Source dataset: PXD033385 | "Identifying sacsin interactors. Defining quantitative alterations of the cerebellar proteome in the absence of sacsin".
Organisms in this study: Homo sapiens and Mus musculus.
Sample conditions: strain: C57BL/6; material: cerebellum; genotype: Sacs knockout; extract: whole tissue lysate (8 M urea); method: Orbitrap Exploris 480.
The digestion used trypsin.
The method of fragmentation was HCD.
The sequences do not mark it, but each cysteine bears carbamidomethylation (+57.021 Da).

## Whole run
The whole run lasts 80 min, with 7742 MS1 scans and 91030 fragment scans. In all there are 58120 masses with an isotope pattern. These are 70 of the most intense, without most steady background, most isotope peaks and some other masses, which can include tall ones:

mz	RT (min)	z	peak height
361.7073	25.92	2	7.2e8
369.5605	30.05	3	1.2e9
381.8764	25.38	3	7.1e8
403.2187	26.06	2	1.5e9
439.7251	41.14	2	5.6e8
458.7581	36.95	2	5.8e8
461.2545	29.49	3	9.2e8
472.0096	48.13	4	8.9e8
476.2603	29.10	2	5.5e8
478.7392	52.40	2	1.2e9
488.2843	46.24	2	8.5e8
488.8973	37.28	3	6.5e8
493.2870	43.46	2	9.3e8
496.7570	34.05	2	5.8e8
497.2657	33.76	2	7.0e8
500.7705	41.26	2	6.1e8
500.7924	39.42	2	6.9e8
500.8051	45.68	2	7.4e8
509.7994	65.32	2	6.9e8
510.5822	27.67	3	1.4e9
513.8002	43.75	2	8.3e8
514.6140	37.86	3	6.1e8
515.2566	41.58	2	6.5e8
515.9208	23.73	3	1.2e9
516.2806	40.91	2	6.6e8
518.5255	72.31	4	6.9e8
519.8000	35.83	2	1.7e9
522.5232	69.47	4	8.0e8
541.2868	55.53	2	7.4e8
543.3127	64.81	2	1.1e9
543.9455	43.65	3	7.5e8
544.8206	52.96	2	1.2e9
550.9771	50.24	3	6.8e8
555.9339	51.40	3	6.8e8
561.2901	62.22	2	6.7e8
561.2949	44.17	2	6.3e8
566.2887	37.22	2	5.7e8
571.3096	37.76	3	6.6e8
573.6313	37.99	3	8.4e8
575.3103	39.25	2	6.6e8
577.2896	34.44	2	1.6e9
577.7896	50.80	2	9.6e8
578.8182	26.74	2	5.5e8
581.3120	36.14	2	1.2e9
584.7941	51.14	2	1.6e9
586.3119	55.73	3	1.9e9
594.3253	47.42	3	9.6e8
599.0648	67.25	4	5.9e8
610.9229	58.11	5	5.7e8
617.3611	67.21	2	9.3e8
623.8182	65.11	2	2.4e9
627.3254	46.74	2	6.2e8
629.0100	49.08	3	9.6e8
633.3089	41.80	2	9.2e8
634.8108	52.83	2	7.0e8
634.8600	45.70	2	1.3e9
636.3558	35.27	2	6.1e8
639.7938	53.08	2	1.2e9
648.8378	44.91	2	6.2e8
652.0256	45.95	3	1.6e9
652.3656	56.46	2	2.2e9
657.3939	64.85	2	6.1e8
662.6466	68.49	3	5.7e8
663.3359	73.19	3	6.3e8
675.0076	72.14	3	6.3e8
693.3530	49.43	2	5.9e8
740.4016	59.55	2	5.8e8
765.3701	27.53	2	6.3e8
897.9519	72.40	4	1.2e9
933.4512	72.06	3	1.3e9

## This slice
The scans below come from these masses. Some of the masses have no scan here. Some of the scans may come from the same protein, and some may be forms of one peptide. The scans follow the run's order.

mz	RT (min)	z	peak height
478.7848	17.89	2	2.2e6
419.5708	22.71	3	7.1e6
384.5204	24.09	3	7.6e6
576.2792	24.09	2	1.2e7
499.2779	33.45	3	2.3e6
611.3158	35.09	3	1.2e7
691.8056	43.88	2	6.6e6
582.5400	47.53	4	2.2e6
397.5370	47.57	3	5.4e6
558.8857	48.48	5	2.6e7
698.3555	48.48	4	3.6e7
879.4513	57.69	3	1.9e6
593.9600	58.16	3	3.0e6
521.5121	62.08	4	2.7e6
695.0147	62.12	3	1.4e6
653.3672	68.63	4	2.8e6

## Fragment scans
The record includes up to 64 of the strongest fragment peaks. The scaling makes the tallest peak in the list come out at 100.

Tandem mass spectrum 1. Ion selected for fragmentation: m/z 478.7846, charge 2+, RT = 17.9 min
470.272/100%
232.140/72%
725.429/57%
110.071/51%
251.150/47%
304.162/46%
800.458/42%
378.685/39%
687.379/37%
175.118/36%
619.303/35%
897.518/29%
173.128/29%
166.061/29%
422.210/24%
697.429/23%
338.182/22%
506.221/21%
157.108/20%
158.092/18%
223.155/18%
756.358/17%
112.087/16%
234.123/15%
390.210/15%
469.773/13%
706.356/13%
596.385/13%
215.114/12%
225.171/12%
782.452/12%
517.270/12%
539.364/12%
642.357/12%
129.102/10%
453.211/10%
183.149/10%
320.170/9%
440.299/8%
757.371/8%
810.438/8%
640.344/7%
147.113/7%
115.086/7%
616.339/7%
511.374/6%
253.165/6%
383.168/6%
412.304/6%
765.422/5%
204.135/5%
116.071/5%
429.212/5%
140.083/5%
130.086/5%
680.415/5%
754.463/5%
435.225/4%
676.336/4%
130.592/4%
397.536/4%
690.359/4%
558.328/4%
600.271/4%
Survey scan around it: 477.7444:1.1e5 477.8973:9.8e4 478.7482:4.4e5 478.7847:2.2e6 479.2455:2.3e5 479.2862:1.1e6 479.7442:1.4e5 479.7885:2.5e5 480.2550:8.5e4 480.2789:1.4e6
Identified fragments: 175.118 -> y1 +R | 232.140 -> y2 +G | 517.270 -> y5 +VGE | 616.339 -> y6 +V | 687.379 -> y7 +A | 800.458 -> y8 +I | 440.299 -> b4 | 539.364 -> b5 +V | 596.385 -> b6 +G | 725.429 -> b7 +E | 782.452 -> b8 +G | 157.108 -> y1-H2O | 158.092 -> y1-NH3 | 215.114 -> y2-NH3 | 253.165 -> b2-NH3 | 765.422 -> b8-NH3 | 412.304 -> a4 | 697.429 -> a7 | 469.773 -> precursor-H2O^2 | 470.272 -> precursor-NH3^2 | 112.087 -> imm R-NH3
Suggested sequence: RIAVVGEGR, probability 99%
Source protein: WD repeat-containing protein 1 (Wdr1, O88342)

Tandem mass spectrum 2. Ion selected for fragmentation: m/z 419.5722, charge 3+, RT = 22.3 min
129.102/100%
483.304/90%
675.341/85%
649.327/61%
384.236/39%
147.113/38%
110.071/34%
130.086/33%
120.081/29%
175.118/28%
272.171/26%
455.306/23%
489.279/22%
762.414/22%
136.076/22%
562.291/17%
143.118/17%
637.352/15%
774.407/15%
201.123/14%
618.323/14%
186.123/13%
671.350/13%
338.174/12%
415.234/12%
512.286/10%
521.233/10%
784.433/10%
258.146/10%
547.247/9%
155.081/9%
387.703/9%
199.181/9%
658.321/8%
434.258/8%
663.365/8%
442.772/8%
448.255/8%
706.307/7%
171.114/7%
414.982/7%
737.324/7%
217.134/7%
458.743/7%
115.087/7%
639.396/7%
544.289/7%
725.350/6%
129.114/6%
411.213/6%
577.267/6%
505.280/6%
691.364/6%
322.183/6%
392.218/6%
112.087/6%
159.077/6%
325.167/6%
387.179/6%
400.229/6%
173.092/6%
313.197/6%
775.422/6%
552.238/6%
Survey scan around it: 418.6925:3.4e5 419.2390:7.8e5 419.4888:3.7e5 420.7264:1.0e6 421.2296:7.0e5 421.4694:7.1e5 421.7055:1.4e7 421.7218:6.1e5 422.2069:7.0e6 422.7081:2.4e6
Identified fragments: 147.113 -> y1 +K | 489.279 -> y4 +GRE | 618.323 -> y5 +E | 675.341 -> y6 +G | 338.174 -> y6^2 | 774.407 -> y7 +V | 387.703 -> y7^2 | 313.197 -> b2 +[Carbamyl]-RI | 384.236 -> b3 +A | 483.304 -> b4 +V | 639.396 -> b6 +VG | 129.102 -> y1-H2O | 130.086 -> y1-NH3 | 258.146 -> y2-H2O | 415.234 -> y3-NH3 | 658.321 -> y6-NH3 | 455.306 -> a4 | 112.087 -> imm R-NH3 | 129.114 -> imm R
Suggested sequence: [Carbamyl]-RIAVVGEGREK, probability 85% / another sequence or form, probability 15%
Source protein: WD repeat-containing protein 1 (Wdr1, O88342)

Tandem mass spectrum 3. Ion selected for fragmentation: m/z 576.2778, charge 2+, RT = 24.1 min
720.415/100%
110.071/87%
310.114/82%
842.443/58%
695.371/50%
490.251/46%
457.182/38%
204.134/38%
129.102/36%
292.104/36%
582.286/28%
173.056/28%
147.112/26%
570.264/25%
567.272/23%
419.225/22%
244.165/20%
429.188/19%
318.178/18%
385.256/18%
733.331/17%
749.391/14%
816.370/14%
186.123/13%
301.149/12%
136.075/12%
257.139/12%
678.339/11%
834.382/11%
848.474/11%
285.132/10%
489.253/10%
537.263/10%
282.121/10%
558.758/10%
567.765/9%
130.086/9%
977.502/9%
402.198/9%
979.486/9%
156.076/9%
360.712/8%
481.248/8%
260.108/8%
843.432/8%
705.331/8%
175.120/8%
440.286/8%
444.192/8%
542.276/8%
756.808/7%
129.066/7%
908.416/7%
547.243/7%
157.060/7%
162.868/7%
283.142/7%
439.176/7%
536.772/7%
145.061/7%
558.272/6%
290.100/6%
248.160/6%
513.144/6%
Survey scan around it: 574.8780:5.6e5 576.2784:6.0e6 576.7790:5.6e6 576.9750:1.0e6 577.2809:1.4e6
Identified fragments: 147.112 -> y1 +K | 204.134 -> y2 +G | 318.178 -> y3 +N | 419.225 -> y4 +T | 582.286 -> y5 +Y | 695.371 -> y6 +L | 842.443 -> y7 +F | 979.486 -> y8 +H | 490.251 -> y8^2 | 173.056 -> b2 +GD | 310.114 -> b3 +H | 457.182 -> b4 +F | 570.264 -> b5 +L | 733.331 -> b6 +Y | 834.382 -> b7 +T | 129.102 -> y1-H2O | 130.086 -> y1-NH3 | 186.123 -> y2-H2O | 301.149 -> y3-NH3 | 402.198 -> y4-NH3 | 678.339 -> y6-NH3 | 481.248 -> y8-H2O^2 | 292.104 -> b3-H2O | 439.176 -> b4-H2O | 816.370 -> b7-H2O | 145.061 -> a2 | 282.121 -> a3 | 429.188 -> a4 | 705.331 -> a6 | 567.272 -> precursor-H2O^2 | 567.765 -> precursor-NH3^2 | 257.139 -> internal HF-CO | 285.132 -> internal HF | 110.071 -> imm H | 136.075 -> imm Y
Suggested sequence: GDHFLYTNGK, probability 99%
Source protein: WD repeat-containing protein 1 (Wdr1, O88342)

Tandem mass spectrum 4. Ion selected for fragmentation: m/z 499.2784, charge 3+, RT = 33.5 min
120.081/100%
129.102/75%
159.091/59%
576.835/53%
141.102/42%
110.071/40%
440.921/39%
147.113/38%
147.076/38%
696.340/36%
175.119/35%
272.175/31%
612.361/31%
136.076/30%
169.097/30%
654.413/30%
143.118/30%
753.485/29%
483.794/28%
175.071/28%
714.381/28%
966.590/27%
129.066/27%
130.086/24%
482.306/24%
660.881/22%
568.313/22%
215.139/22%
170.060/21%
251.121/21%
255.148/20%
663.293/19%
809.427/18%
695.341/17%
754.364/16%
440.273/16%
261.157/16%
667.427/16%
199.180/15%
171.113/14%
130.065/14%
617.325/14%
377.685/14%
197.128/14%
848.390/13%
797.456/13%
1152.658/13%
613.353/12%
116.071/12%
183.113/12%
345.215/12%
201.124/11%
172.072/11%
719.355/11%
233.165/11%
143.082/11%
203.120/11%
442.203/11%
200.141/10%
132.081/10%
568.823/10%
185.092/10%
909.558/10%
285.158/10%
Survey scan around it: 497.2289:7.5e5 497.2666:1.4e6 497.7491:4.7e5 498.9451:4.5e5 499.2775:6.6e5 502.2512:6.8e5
Identified fragments: 147.113 -> y1 +K | 440.273 -> y3 +HR | 654.413 -> y5 +TL | 753.485 -> y6 +V | 909.558 -> y8 +GV | 966.590 -> y9 +G | 483.794 -> y9^2 | 1152.658 -> y10 +W | 576.835 -> y10^2 | 612.361 -> y11^2 +A | 660.881 -> y12^2 +P | 440.921 -> y12^3 | 175.071 -> b2 +SS | 129.102 -> y1-H2O | 130.086 -> y1-NH3 | 568.313 -> y10-NH3^2 | 147.076 -> a2 | 110.071 -> imm H | 159.091 -> imm W
Suggested sequence: SSPAWGGVVTLHRK selected as M+1, probability 99%
Source protein: Alanyl-tRNA editing protein Aarsd1 (Aarsd1, Q3THG9)

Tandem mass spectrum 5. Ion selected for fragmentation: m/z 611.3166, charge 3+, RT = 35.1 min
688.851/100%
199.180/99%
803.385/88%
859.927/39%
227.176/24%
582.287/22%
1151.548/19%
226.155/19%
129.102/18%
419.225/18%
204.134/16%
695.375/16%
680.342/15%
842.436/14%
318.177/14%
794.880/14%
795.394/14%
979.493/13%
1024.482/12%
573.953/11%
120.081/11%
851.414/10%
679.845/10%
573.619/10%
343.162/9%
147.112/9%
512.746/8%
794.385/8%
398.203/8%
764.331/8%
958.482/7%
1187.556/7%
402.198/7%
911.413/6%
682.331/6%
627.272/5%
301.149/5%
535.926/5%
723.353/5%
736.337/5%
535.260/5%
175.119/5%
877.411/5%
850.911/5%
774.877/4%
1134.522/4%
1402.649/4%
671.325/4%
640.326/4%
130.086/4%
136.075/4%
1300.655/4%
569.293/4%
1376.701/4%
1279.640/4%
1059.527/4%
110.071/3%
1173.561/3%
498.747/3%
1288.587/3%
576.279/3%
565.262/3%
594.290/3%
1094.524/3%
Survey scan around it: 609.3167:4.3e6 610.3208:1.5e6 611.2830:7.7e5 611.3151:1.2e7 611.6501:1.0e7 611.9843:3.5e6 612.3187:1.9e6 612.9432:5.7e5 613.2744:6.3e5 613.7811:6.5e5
Against scan 3, the neutral mass is about 680.39 Da heavier. Shared peaks include that scan's y1, y2, y3, y4, y5, y6, y7 and y8.
Identified fragments: 147.112 -> y1 +K | 204.134 -> y2 +G | 318.177 -> y3 +N | 419.225 -> y4 +T | 582.287 -> y5 +Y | 695.375 -> y6 +L | 842.436 -> y7 +F | 979.493 -> y8 +H | 1094.524 -> y9 +D | 1151.548 -> y10 +G | 576.279 -> y10^2 | 1279.640 -> y11 +K | 640.326 -> y11^2 | 1376.701 -> y12 +P | 688.851 -> y12^2 | 774.877 -> y14^2 +GD | 803.385 -> y15^2 +G | 535.926 -> y15^3 | 859.927 -> y16^2 +L | 573.619 -> y16^3 | 227.176 -> b2 +IL | 569.293 -> b11^2 | 129.102 -> y1-H2O | 130.086 -> y1-NH3 | 301.149 -> y3-NH3 | 402.198 -> y4-NH3 | 565.262 -> y5-NH3 | 1134.522 -> y10-NH3 | 679.845 -> y12-H2O^2 | 680.342 -> y12-NH3^2 | 794.385 -> y15-H2O^2 | 794.880 -> y15-NH3^2 | 851.414 -> y16-NH3^2 | 199.180 -> a2 | 226.155 -> internal PK | 343.162 -> internal LGGD | 398.203 -> internal GDPK | 535.260 -> internal PKGDH | 682.331 -> internal PKGDHF | 110.071 -> imm H | 120.081 -> imm F | 136.075 -> imm Y | 573.953 -> y16^3 iso1
Suggested sequence: ILGGDPKGDHFLYTNGK, probability 99%
Source protein: WD repeat-containing protein 1 (Wdr1, O88342)

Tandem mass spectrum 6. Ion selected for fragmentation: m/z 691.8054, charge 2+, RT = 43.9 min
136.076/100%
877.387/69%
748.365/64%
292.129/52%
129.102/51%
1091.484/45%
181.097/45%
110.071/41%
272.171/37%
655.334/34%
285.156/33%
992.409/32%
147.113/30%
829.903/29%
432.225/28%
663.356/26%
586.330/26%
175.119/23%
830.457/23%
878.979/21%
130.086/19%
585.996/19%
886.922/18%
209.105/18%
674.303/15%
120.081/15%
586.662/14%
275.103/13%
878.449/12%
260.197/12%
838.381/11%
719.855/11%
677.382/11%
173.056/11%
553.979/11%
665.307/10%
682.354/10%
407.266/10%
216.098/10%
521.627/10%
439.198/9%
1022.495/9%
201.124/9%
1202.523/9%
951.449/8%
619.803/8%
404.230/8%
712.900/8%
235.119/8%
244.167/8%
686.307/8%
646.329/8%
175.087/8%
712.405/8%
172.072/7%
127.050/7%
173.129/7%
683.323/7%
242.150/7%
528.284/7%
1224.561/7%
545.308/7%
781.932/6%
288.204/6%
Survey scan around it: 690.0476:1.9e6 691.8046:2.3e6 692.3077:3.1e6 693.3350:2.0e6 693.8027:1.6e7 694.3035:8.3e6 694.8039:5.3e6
Identified fragments: 147.113 -> y1 +K | 665.307 -> y6 | 877.387 -> y8 +PD | 439.198 -> y8^2 | 992.409 -> y9 +D | 1091.484 -> y10 +V | 292.129 -> b2 +YQ | 129.102 -> y1-H2O | 130.086 -> y1-NH3 | 201.124 -> y2-NH3 | 1202.523 -> y11-NH3 | 275.103 -> b2-NH3 | 120.081 -> imm F | 136.076 -> imm Y
Suggested sequence: YQVDPDACFS[Dehydrated]AK, probability 25% / YQVDPD[Dehydrated]ACFSAK, probability 15% / another sequence or form, probability 60%
Source protein: Non-selective voltage-gated ion channel VDAC1 (Vdac1, Q60932), if the peptide is right

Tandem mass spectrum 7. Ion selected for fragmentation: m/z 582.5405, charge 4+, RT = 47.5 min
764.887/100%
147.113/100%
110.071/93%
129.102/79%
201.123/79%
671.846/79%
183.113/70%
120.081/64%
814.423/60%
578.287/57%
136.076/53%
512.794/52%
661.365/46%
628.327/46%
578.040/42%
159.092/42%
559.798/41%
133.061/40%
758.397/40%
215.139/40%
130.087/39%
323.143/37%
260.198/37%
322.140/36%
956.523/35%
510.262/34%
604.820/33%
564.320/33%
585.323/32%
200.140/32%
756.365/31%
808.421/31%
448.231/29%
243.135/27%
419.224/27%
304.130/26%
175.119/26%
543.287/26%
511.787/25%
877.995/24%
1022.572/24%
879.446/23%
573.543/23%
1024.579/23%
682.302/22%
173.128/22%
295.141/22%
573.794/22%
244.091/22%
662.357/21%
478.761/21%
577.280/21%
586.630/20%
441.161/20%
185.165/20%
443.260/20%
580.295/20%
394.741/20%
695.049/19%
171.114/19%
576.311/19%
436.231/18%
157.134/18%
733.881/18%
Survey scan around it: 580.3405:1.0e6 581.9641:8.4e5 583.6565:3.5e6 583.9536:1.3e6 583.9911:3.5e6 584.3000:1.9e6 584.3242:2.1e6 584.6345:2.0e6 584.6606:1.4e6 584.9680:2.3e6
Identified fragments: 175.119 -> y1 +R | 394.741 -> y7^2 | 559.798 -> y10^2 +TND | 628.327 -> y11^2 +H | 419.224 -> y11^3 | 671.846 -> y12^2 +S | 448.231 -> y12^3 | 764.887 -> y13^2 +W | 510.262 -> y13^3 | 814.423 -> y14^2 +V | 543.287 -> y14^3 | 756.365 -> y13-NH3^2 | 441.161 -> b4-NH3 | 682.302 -> b6-H2O | 200.140 -> a2 | 578.040 -> precursor-H2O^4 | 578.287 -> precursor-NH3^4 | 110.071 -> imm H | 159.092 -> imm W
Suggested sequence: QVDDLEVWSHTNDTIGSVRR, probability 90%
Source protein: Ubiquitin carboxyl-terminal hydrolase 9X (Usp9x, P70398)

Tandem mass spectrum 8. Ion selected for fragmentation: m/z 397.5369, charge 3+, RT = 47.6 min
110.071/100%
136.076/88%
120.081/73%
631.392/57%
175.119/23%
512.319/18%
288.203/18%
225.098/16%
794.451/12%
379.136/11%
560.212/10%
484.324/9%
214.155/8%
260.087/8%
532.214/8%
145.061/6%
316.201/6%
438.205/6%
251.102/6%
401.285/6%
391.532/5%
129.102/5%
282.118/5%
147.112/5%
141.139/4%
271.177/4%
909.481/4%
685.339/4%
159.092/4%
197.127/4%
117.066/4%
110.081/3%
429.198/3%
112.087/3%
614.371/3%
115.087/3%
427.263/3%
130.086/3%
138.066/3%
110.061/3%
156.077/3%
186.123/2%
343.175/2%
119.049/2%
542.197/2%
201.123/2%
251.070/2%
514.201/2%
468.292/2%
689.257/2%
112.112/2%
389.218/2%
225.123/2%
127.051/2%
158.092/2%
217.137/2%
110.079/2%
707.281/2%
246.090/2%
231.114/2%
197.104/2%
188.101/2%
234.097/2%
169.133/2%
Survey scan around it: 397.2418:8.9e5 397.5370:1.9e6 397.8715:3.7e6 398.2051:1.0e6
Identified fragments: 175.119 -> y1 +R | 288.203 -> y2 +L | 401.285 -> y3 +L | 484.324 -> y4 +T[Dehydrated] | 631.392 -> y5 +F | 316.201 -> y5^2 | 794.451 -> y6 +Y | 909.481 -> y7 +D | 225.098 -> b2 +HS | 282.118 -> b3 +G | 560.212 -> b5 +DY | 707.281 -> b6 +F | 158.092 -> y1-NH3 | 271.177 -> y2-NH3 | 614.371 -> y5-NH3 | 389.218 -> y6-NH3^2 | 379.136 -> b4-H2O | 542.197 -> b5-H2O | 689.257 -> b6-H2O | 197.104 -> a2 | 532.214 -> a5 | 391.532 -> precursor-H2O^3 | 117.066 -> internal SG-CO | 127.051 -> internal SG-H2O | 145.061 -> internal SG | 169.133 -> internal T[Dehydrated]L-CO | 197.127 -> internal T[Dehydrated]L | 231.114 -> internal FT[Dehydrated] | 260.087 -> internal SGD | 110.071 -> imm H | 112.087 -> imm R-NH3 | 120.081 -> imm F | 136.076 -> imm Y
Suggested sequence: HSGDYFT[Dehydrated]LLR, probability 90%
Source protein: Ubiquitin carboxyl-terminal hydrolase 9X (Usp9x, P70398)

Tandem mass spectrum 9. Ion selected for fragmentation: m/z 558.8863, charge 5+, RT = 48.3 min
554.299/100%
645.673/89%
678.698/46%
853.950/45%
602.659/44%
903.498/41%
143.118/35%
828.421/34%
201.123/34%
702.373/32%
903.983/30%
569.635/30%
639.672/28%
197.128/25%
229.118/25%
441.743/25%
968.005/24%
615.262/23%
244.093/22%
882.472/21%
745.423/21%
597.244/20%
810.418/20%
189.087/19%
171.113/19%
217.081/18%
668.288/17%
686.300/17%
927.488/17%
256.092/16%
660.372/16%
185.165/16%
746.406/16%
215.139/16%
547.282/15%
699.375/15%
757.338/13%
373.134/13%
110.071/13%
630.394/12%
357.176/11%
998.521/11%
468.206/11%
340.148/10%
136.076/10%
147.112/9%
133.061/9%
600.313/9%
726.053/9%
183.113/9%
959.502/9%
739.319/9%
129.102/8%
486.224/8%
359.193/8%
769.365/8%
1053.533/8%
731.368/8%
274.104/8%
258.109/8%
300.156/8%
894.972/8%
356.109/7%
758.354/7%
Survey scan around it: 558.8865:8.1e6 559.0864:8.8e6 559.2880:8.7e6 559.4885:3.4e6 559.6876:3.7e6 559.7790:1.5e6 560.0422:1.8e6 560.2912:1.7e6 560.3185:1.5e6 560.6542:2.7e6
Identified fragments: 147.112 -> y1 +K | 630.394 -> y5 | 745.423 -> y6 +D | 882.472 -> y7 +H | 441.743 -> y7^2 | 554.299 -> y9^2 +PQ | 746.406 -> y12^2 +LRD | 853.950 -> y14^2 +SQ | 569.635 -> y14^3 | 602.659 -> y15^3 +V | 968.005 -> y16^2 +E | 645.673 -> y16^3 | 678.698 -> y17^3 +V | 702.373 -> y18^3 +A | 726.053 -> y19^3 +A | 486.224 -> b4 | 615.262 -> b5 +E | 686.300 -> b6 +A | 757.338 -> b7 +A | 129.102 -> y1-H2O | 894.972 -> y15-NH3^2 | 959.502 -> y16-NH3^2 | 340.148 -> b3-H2O | 468.206 -> b4-H2O | 668.288 -> b6-H2O | 739.319 -> b7-H2O | 215.139 -> a2 | 143.118 -> internal AV-CO | 171.113 -> internal AV | 201.123 -> internal ID-CO | 229.118 -> internal ID | 244.093 -> internal DQ | 258.109 -> internal QE | 300.156 -> internal AVE | 357.176 -> internal IDQ | 373.134 -> internal DQE | 110.071 -> imm H
Suggested sequence: EIDQEAAVEVSQLRDPQHDLDRVK, probability 99%
Source protein: Cytochrome b-c1 complex subunit Rieske, mitochondrial (Uqcrfs1, Q9CR68)

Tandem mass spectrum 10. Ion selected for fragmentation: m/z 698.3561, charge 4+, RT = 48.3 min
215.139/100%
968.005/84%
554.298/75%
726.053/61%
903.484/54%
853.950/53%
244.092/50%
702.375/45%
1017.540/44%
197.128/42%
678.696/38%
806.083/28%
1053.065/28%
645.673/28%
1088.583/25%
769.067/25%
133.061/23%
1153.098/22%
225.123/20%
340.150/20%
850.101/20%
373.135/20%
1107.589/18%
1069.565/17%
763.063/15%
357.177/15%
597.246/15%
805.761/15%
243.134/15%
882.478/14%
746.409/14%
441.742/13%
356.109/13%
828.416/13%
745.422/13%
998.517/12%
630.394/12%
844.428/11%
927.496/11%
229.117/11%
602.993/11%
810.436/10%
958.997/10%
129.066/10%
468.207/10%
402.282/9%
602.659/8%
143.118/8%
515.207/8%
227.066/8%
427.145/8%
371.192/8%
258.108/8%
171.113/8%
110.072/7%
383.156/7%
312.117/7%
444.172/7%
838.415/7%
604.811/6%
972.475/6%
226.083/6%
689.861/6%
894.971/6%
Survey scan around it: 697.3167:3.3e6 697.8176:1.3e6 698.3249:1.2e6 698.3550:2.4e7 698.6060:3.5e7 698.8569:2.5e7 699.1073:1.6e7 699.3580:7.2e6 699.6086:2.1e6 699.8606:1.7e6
The same neutral mass as scan 9, in a different charge state and at about the same time. Recurring here: that scan's y12^2, y14^2, y15^3, y16^2, y16^3, y17^3, y18^3 and y19^3.
Identified fragments: 402.282 -> y3 +RVK | 630.394 -> y5 +LD | 745.422 -> y6 +D | 882.478 -> y7 +H | 441.742 -> y7^2 | 1107.589 -> y9 +PQ | 554.298 -> y9^2 | 689.861 -> y11^2 +RD | 746.409 -> y12^2 +L | 810.436 -> y13^2 +Q | 853.950 -> y14^2 +S | 903.484 -> y15^2 +V | 602.659 -> y15^3 | 968.005 -> y16^2 +E | 645.673 -> y16^3 | 1017.540 -> y17^2 +V | 678.696 -> y17^3 | 1053.065 -> y18^2 +A | 702.375 -> y18^3 | 1088.583 -> y19^2 +A | 726.053 -> y19^3 | 1153.098 -> y20^2 +E | 769.067 -> y20^3 | 850.101 -> y22^3 +DQ | 243.134 -> b2 +EI | 894.971 -> y15-NH3^2 | 958.997 -> y16-H2O^2 | 225.123 -> b2-H2O | 340.150 -> b3-H2O | 468.207 -> b4-H2O | 597.246 -> b5-H2O | 215.139 -> a2 | 143.118 -> internal AV-CO | 171.113 -> internal AV | 229.117 -> internal ID | 244.092 -> internal DQ | 258.108 -> internal QE | 357.177 -> internal IDQ | 371.192 -> internal EAAV | 373.135 -> internal DQE | 444.172 -> internal DQEA | 110.072 -> imm H | 602.993 -> y15^3 iso1
Suggested sequence: EIDQEAAVEVSQLRDPQHDLDRVK, probability 99%
Source protein: Cytochrome b-c1 complex subunit Rieske, mitochondrial (Uqcrfs1, Q9CR68)

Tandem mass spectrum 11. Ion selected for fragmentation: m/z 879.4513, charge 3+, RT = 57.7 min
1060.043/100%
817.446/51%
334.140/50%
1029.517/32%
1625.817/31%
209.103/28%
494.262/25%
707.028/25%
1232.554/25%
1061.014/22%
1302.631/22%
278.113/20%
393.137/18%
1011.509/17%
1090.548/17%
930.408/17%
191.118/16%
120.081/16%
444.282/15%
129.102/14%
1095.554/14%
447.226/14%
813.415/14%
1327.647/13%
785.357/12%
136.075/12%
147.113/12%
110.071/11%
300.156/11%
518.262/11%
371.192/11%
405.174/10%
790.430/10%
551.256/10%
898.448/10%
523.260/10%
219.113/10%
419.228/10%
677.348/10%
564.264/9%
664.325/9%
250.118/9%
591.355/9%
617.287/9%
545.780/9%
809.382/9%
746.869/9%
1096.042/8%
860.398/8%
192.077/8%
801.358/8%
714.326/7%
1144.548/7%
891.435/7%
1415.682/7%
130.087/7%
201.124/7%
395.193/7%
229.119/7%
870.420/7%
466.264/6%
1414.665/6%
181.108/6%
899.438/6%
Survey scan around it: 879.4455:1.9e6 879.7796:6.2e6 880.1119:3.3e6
Identified fragments: 147.113 -> y1 +K | 444.282 -> y4 +PTV | 591.355 -> y5 +F | 817.446 -> y7 +PE | 1029.517 -> y9 +PD | 1144.548 -> y10 +D | 1625.817 -> y14 | 813.415 -> y14^2 | 1060.043 -> y19^2 | 1095.554 -> y20^2 +A | 219.113 -> b2 +AF | 334.140 -> b3 +D | 447.226 -> b4 +L | 518.262 -> b5 +A | 1011.509 -> b10 | 129.102 -> y1-H2O | 130.087 -> y1-NH3 | 564.264 -> y10-NH3^2 | 1090.548 -> b11-H2O | 191.118 -> a2 | 419.228 -> a4 | 201.124 -> internal TV | 229.119 -> internal DL | 300.156 -> internal DLA | 395.193 -> internal APPE | 494.262 -> internal PPEAV | 120.081 -> imm F
Suggested sequence: AFDLAPPEAVPQQKDPDPEFPTVK, probability 90%
Source protein: Phosphopentomutase (Pgm2, Q7TSV4)

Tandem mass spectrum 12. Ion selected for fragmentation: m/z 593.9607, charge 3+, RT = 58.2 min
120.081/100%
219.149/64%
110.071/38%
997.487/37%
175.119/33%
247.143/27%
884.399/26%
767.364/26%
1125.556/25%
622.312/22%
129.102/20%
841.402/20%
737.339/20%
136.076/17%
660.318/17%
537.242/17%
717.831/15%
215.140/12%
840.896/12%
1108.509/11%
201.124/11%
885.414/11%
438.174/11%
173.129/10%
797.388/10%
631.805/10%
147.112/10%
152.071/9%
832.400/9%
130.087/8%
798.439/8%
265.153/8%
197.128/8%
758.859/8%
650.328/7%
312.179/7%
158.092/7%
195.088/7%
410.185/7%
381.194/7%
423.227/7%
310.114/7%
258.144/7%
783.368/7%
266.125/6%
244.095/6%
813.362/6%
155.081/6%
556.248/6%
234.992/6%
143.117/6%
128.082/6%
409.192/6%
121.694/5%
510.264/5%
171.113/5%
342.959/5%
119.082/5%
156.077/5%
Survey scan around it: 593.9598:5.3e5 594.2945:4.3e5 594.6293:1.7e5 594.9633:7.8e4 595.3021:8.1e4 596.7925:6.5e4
Identified fragments: 175.119 -> y1 +R | 312.179 -> y2 +H | 622.312 -> y4 +FY | 737.339 -> y5 +D | 884.399 -> y6 +F | 997.487 -> y7 +L | 1125.556 -> y8 +Q | 631.805 -> y9^2 +H | 660.318 -> y10^2 +G | 717.831 -> y11^2 +D | 767.364 -> y12^2 +V | 840.896 -> y13^2 +F | 247.143 -> b2 +VF | 783.368 -> b7 | 158.092 -> y1-NH3 | 1108.509 -> y8-NH3 | 758.859 -> y12-NH3^2 | 832.400 -> y13-NH3^2 | 219.149 -> a2 | 195.088 -> internal GH | 266.125 -> internal HQ | 310.114 -> internal DGH | 438.174 -> internal DGHQ | 110.071 -> imm H | 120.081 -> imm F | 136.076 -> imm Y | 841.402 -> y13^2 iso1
Suggested sequence: VFVDGHQLFDFYHR, probability 99%
Source protein: Galectin-related protein (Lgalsl, Q8VED9)

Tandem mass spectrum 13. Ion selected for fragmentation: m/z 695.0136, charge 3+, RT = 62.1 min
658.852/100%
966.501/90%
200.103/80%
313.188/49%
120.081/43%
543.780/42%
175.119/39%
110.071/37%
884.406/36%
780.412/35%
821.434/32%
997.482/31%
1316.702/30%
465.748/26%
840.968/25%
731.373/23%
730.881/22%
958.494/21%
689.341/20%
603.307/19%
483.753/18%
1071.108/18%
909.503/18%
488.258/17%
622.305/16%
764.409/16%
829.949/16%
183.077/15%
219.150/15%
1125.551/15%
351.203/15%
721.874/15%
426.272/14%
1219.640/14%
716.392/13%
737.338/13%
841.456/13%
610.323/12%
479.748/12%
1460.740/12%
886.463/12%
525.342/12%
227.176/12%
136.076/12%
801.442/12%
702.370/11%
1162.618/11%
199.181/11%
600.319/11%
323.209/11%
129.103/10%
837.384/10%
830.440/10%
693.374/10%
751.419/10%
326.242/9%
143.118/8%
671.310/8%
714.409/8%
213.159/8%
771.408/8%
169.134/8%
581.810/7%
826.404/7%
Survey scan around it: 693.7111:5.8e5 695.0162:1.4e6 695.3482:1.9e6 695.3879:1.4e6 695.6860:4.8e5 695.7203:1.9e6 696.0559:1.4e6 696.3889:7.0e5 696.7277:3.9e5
Against scan 12, this peptide measures about 303.16 Da heavier. The peaks in common include that scan's y1, y4, y5, y6, y7 and y8.
Identified fragments: 175.119 -> y1 +R | 622.305 -> y4 +FYH | 737.338 -> y5 +D | 884.406 -> y6 +F | 997.482 -> y7 +L | 1125.551 -> y8 +Q | 764.409 -> b6 | 821.434 -> b7 +G | 958.494 -> b8 +H | 479.748 -> b8^2 | 543.780 -> b9^2 +Q | 600.319 -> b10^2 +L | 731.373 -> b12^2 +FD | 689.341 -> precursor-NH3^3 | 110.071 -> imm H | 120.081 -> imm F | 136.076 -> imm Y
Suggested sequence: FRVFVDGHQLFDFYHR, probability 99%
Source protein: Galectin-related protein (Lgalsl, Q8VED9)
Likely interfering peptide: AQLLVVGSPGPVPHLELSDR/3 at m/z 695.39, with 200.103 -> b2 | 313.188 -> b3 | 426.272 -> b4 | 525.342 -> b5 | 966.501 -> y8 | 1162.618 -> y10 | 1219.640 -> y11 | 1316.702 -> y12

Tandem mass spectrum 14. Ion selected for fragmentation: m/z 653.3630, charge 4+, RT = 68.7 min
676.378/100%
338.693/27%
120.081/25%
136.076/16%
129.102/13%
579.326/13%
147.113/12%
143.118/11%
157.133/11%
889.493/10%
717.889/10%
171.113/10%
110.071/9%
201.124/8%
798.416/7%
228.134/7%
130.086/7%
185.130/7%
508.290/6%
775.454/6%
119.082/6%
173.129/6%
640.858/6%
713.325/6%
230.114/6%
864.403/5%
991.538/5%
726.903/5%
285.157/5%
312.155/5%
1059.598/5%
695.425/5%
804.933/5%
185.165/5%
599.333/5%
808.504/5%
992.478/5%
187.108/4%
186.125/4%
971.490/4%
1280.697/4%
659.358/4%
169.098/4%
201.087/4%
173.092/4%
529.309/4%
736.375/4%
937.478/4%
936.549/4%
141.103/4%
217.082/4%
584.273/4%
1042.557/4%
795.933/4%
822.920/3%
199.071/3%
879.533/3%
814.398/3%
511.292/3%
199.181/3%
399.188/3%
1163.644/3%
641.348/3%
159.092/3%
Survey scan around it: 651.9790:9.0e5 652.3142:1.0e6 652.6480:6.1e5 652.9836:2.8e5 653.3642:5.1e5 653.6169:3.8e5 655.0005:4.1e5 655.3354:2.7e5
Identified fragments: 508.290 -> y4 | 579.326 -> y5 +A | 676.378 -> y6 +P | 338.693 -> y6^2 | 775.454 -> y7 +V | 889.493 -> y8 +N | 1059.598 -> y10 +GL | 217.082 -> b2 +ES | 971.490 -> b10 | 1280.697 -> b13 +PLV | 640.858 -> b13^2 | 726.903 -> b15^2 +AT | 804.933 -> b17^2 +VG | 659.358 -> y6-NH3 | 1042.557 -> y10-NH3 | 199.071 -> b2-H2O | 312.155 -> b3-H2O | 399.188 -> b4-H2O | 584.273 -> b6-H2O | 717.889 -> b15-H2O^2 | 795.933 -> b17-H2O^2 | 141.103 -> internal PA-CO | 143.118 -> internal VA-CO | 169.098 -> internal PA | 171.113 -> internal VA | 173.092 -> internal AT | 173.129 -> internal SL-CO | 187.108 -> internal SV | 201.124 -> internal SL | 228.134 -> internal LN | 285.157 -> internal GLN | 120.081 -> imm F
Suggested sequence: ESLSGQAAARPLVATVGLNVPASVRF, probability 90%
Source protein: Cytochrome b-c1 complex subunit Rieske, mitochondrial (Uqcrfs1, Q9CR68)

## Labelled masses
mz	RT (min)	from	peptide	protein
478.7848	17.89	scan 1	RIAVVGEGR	Wdr1
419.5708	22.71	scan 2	[Carbamyl]-RIAVVGEGREK	Wdr1
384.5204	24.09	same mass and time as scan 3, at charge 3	GDHFLYTNGK	Wdr1
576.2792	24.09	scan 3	GDHFLYTNGK	Wdr1
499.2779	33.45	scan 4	SSPAWGGVVTLHRK selected as M+1	Aarsd1
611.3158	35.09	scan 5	ILGGDPKGDHFLYTNGK	Wdr1
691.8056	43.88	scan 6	YQVDPDACFS[Dehydrated]AK (only a guess)	Vdac1, if the peptide is right
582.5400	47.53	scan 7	QVDDLEVWSHTNDTIGSVRR	Usp9x
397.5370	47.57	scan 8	HSGDYFT[Dehydrated]LLR	Usp9x
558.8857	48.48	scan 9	EIDQEAAVEVSQLRDPQHDLDRVK	Uqcrfs1
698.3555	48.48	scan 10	EIDQEAAVEVSQLRDPQHDLDRVK	Uqcrfs1
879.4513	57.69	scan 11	AFDLAPPEAVPQQKDPDPEFPTVK	Pgm2
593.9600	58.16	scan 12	VFVDGHQLFDFYHR	Lgalsl
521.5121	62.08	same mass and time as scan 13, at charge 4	FRVFVDGHQLFDFYHR	Lgalsl
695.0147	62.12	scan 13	FRVFVDGHQLFDFYHR	Lgalsl
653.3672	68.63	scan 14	ESLSGQAAARPLVATVGLNVPASVRF	Uqcrfs1

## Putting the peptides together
- Scans 1, 2, 3 and 5: 4 peptides of WD repeat-containing protein 1 (Wdr1, O88342). These scans cover residues 22-38 and 116-126 of its 606 residues.
- Scans 7 and 8: 2 peptides of Ubiquitin carboxyl-terminal hydrolase 9X (Usp9x, P70398). These scans cover residues 898-917 and 1371-1380 of its 2559 residues.
- Scans 9, 10 and 14: 2 peptides of Cytochrome b-c1 complex subunit Rieske, mitochondrial (Uqcrfs1, Q9CR68). These scans cover residues 53-78 and 183-206 of its 274 residues.
- Scans 12 and 13: 2 peptides of Galectin-related protein (Lgalsl, Q8VED9). These scans cover residues 135-150 of its 172 residues.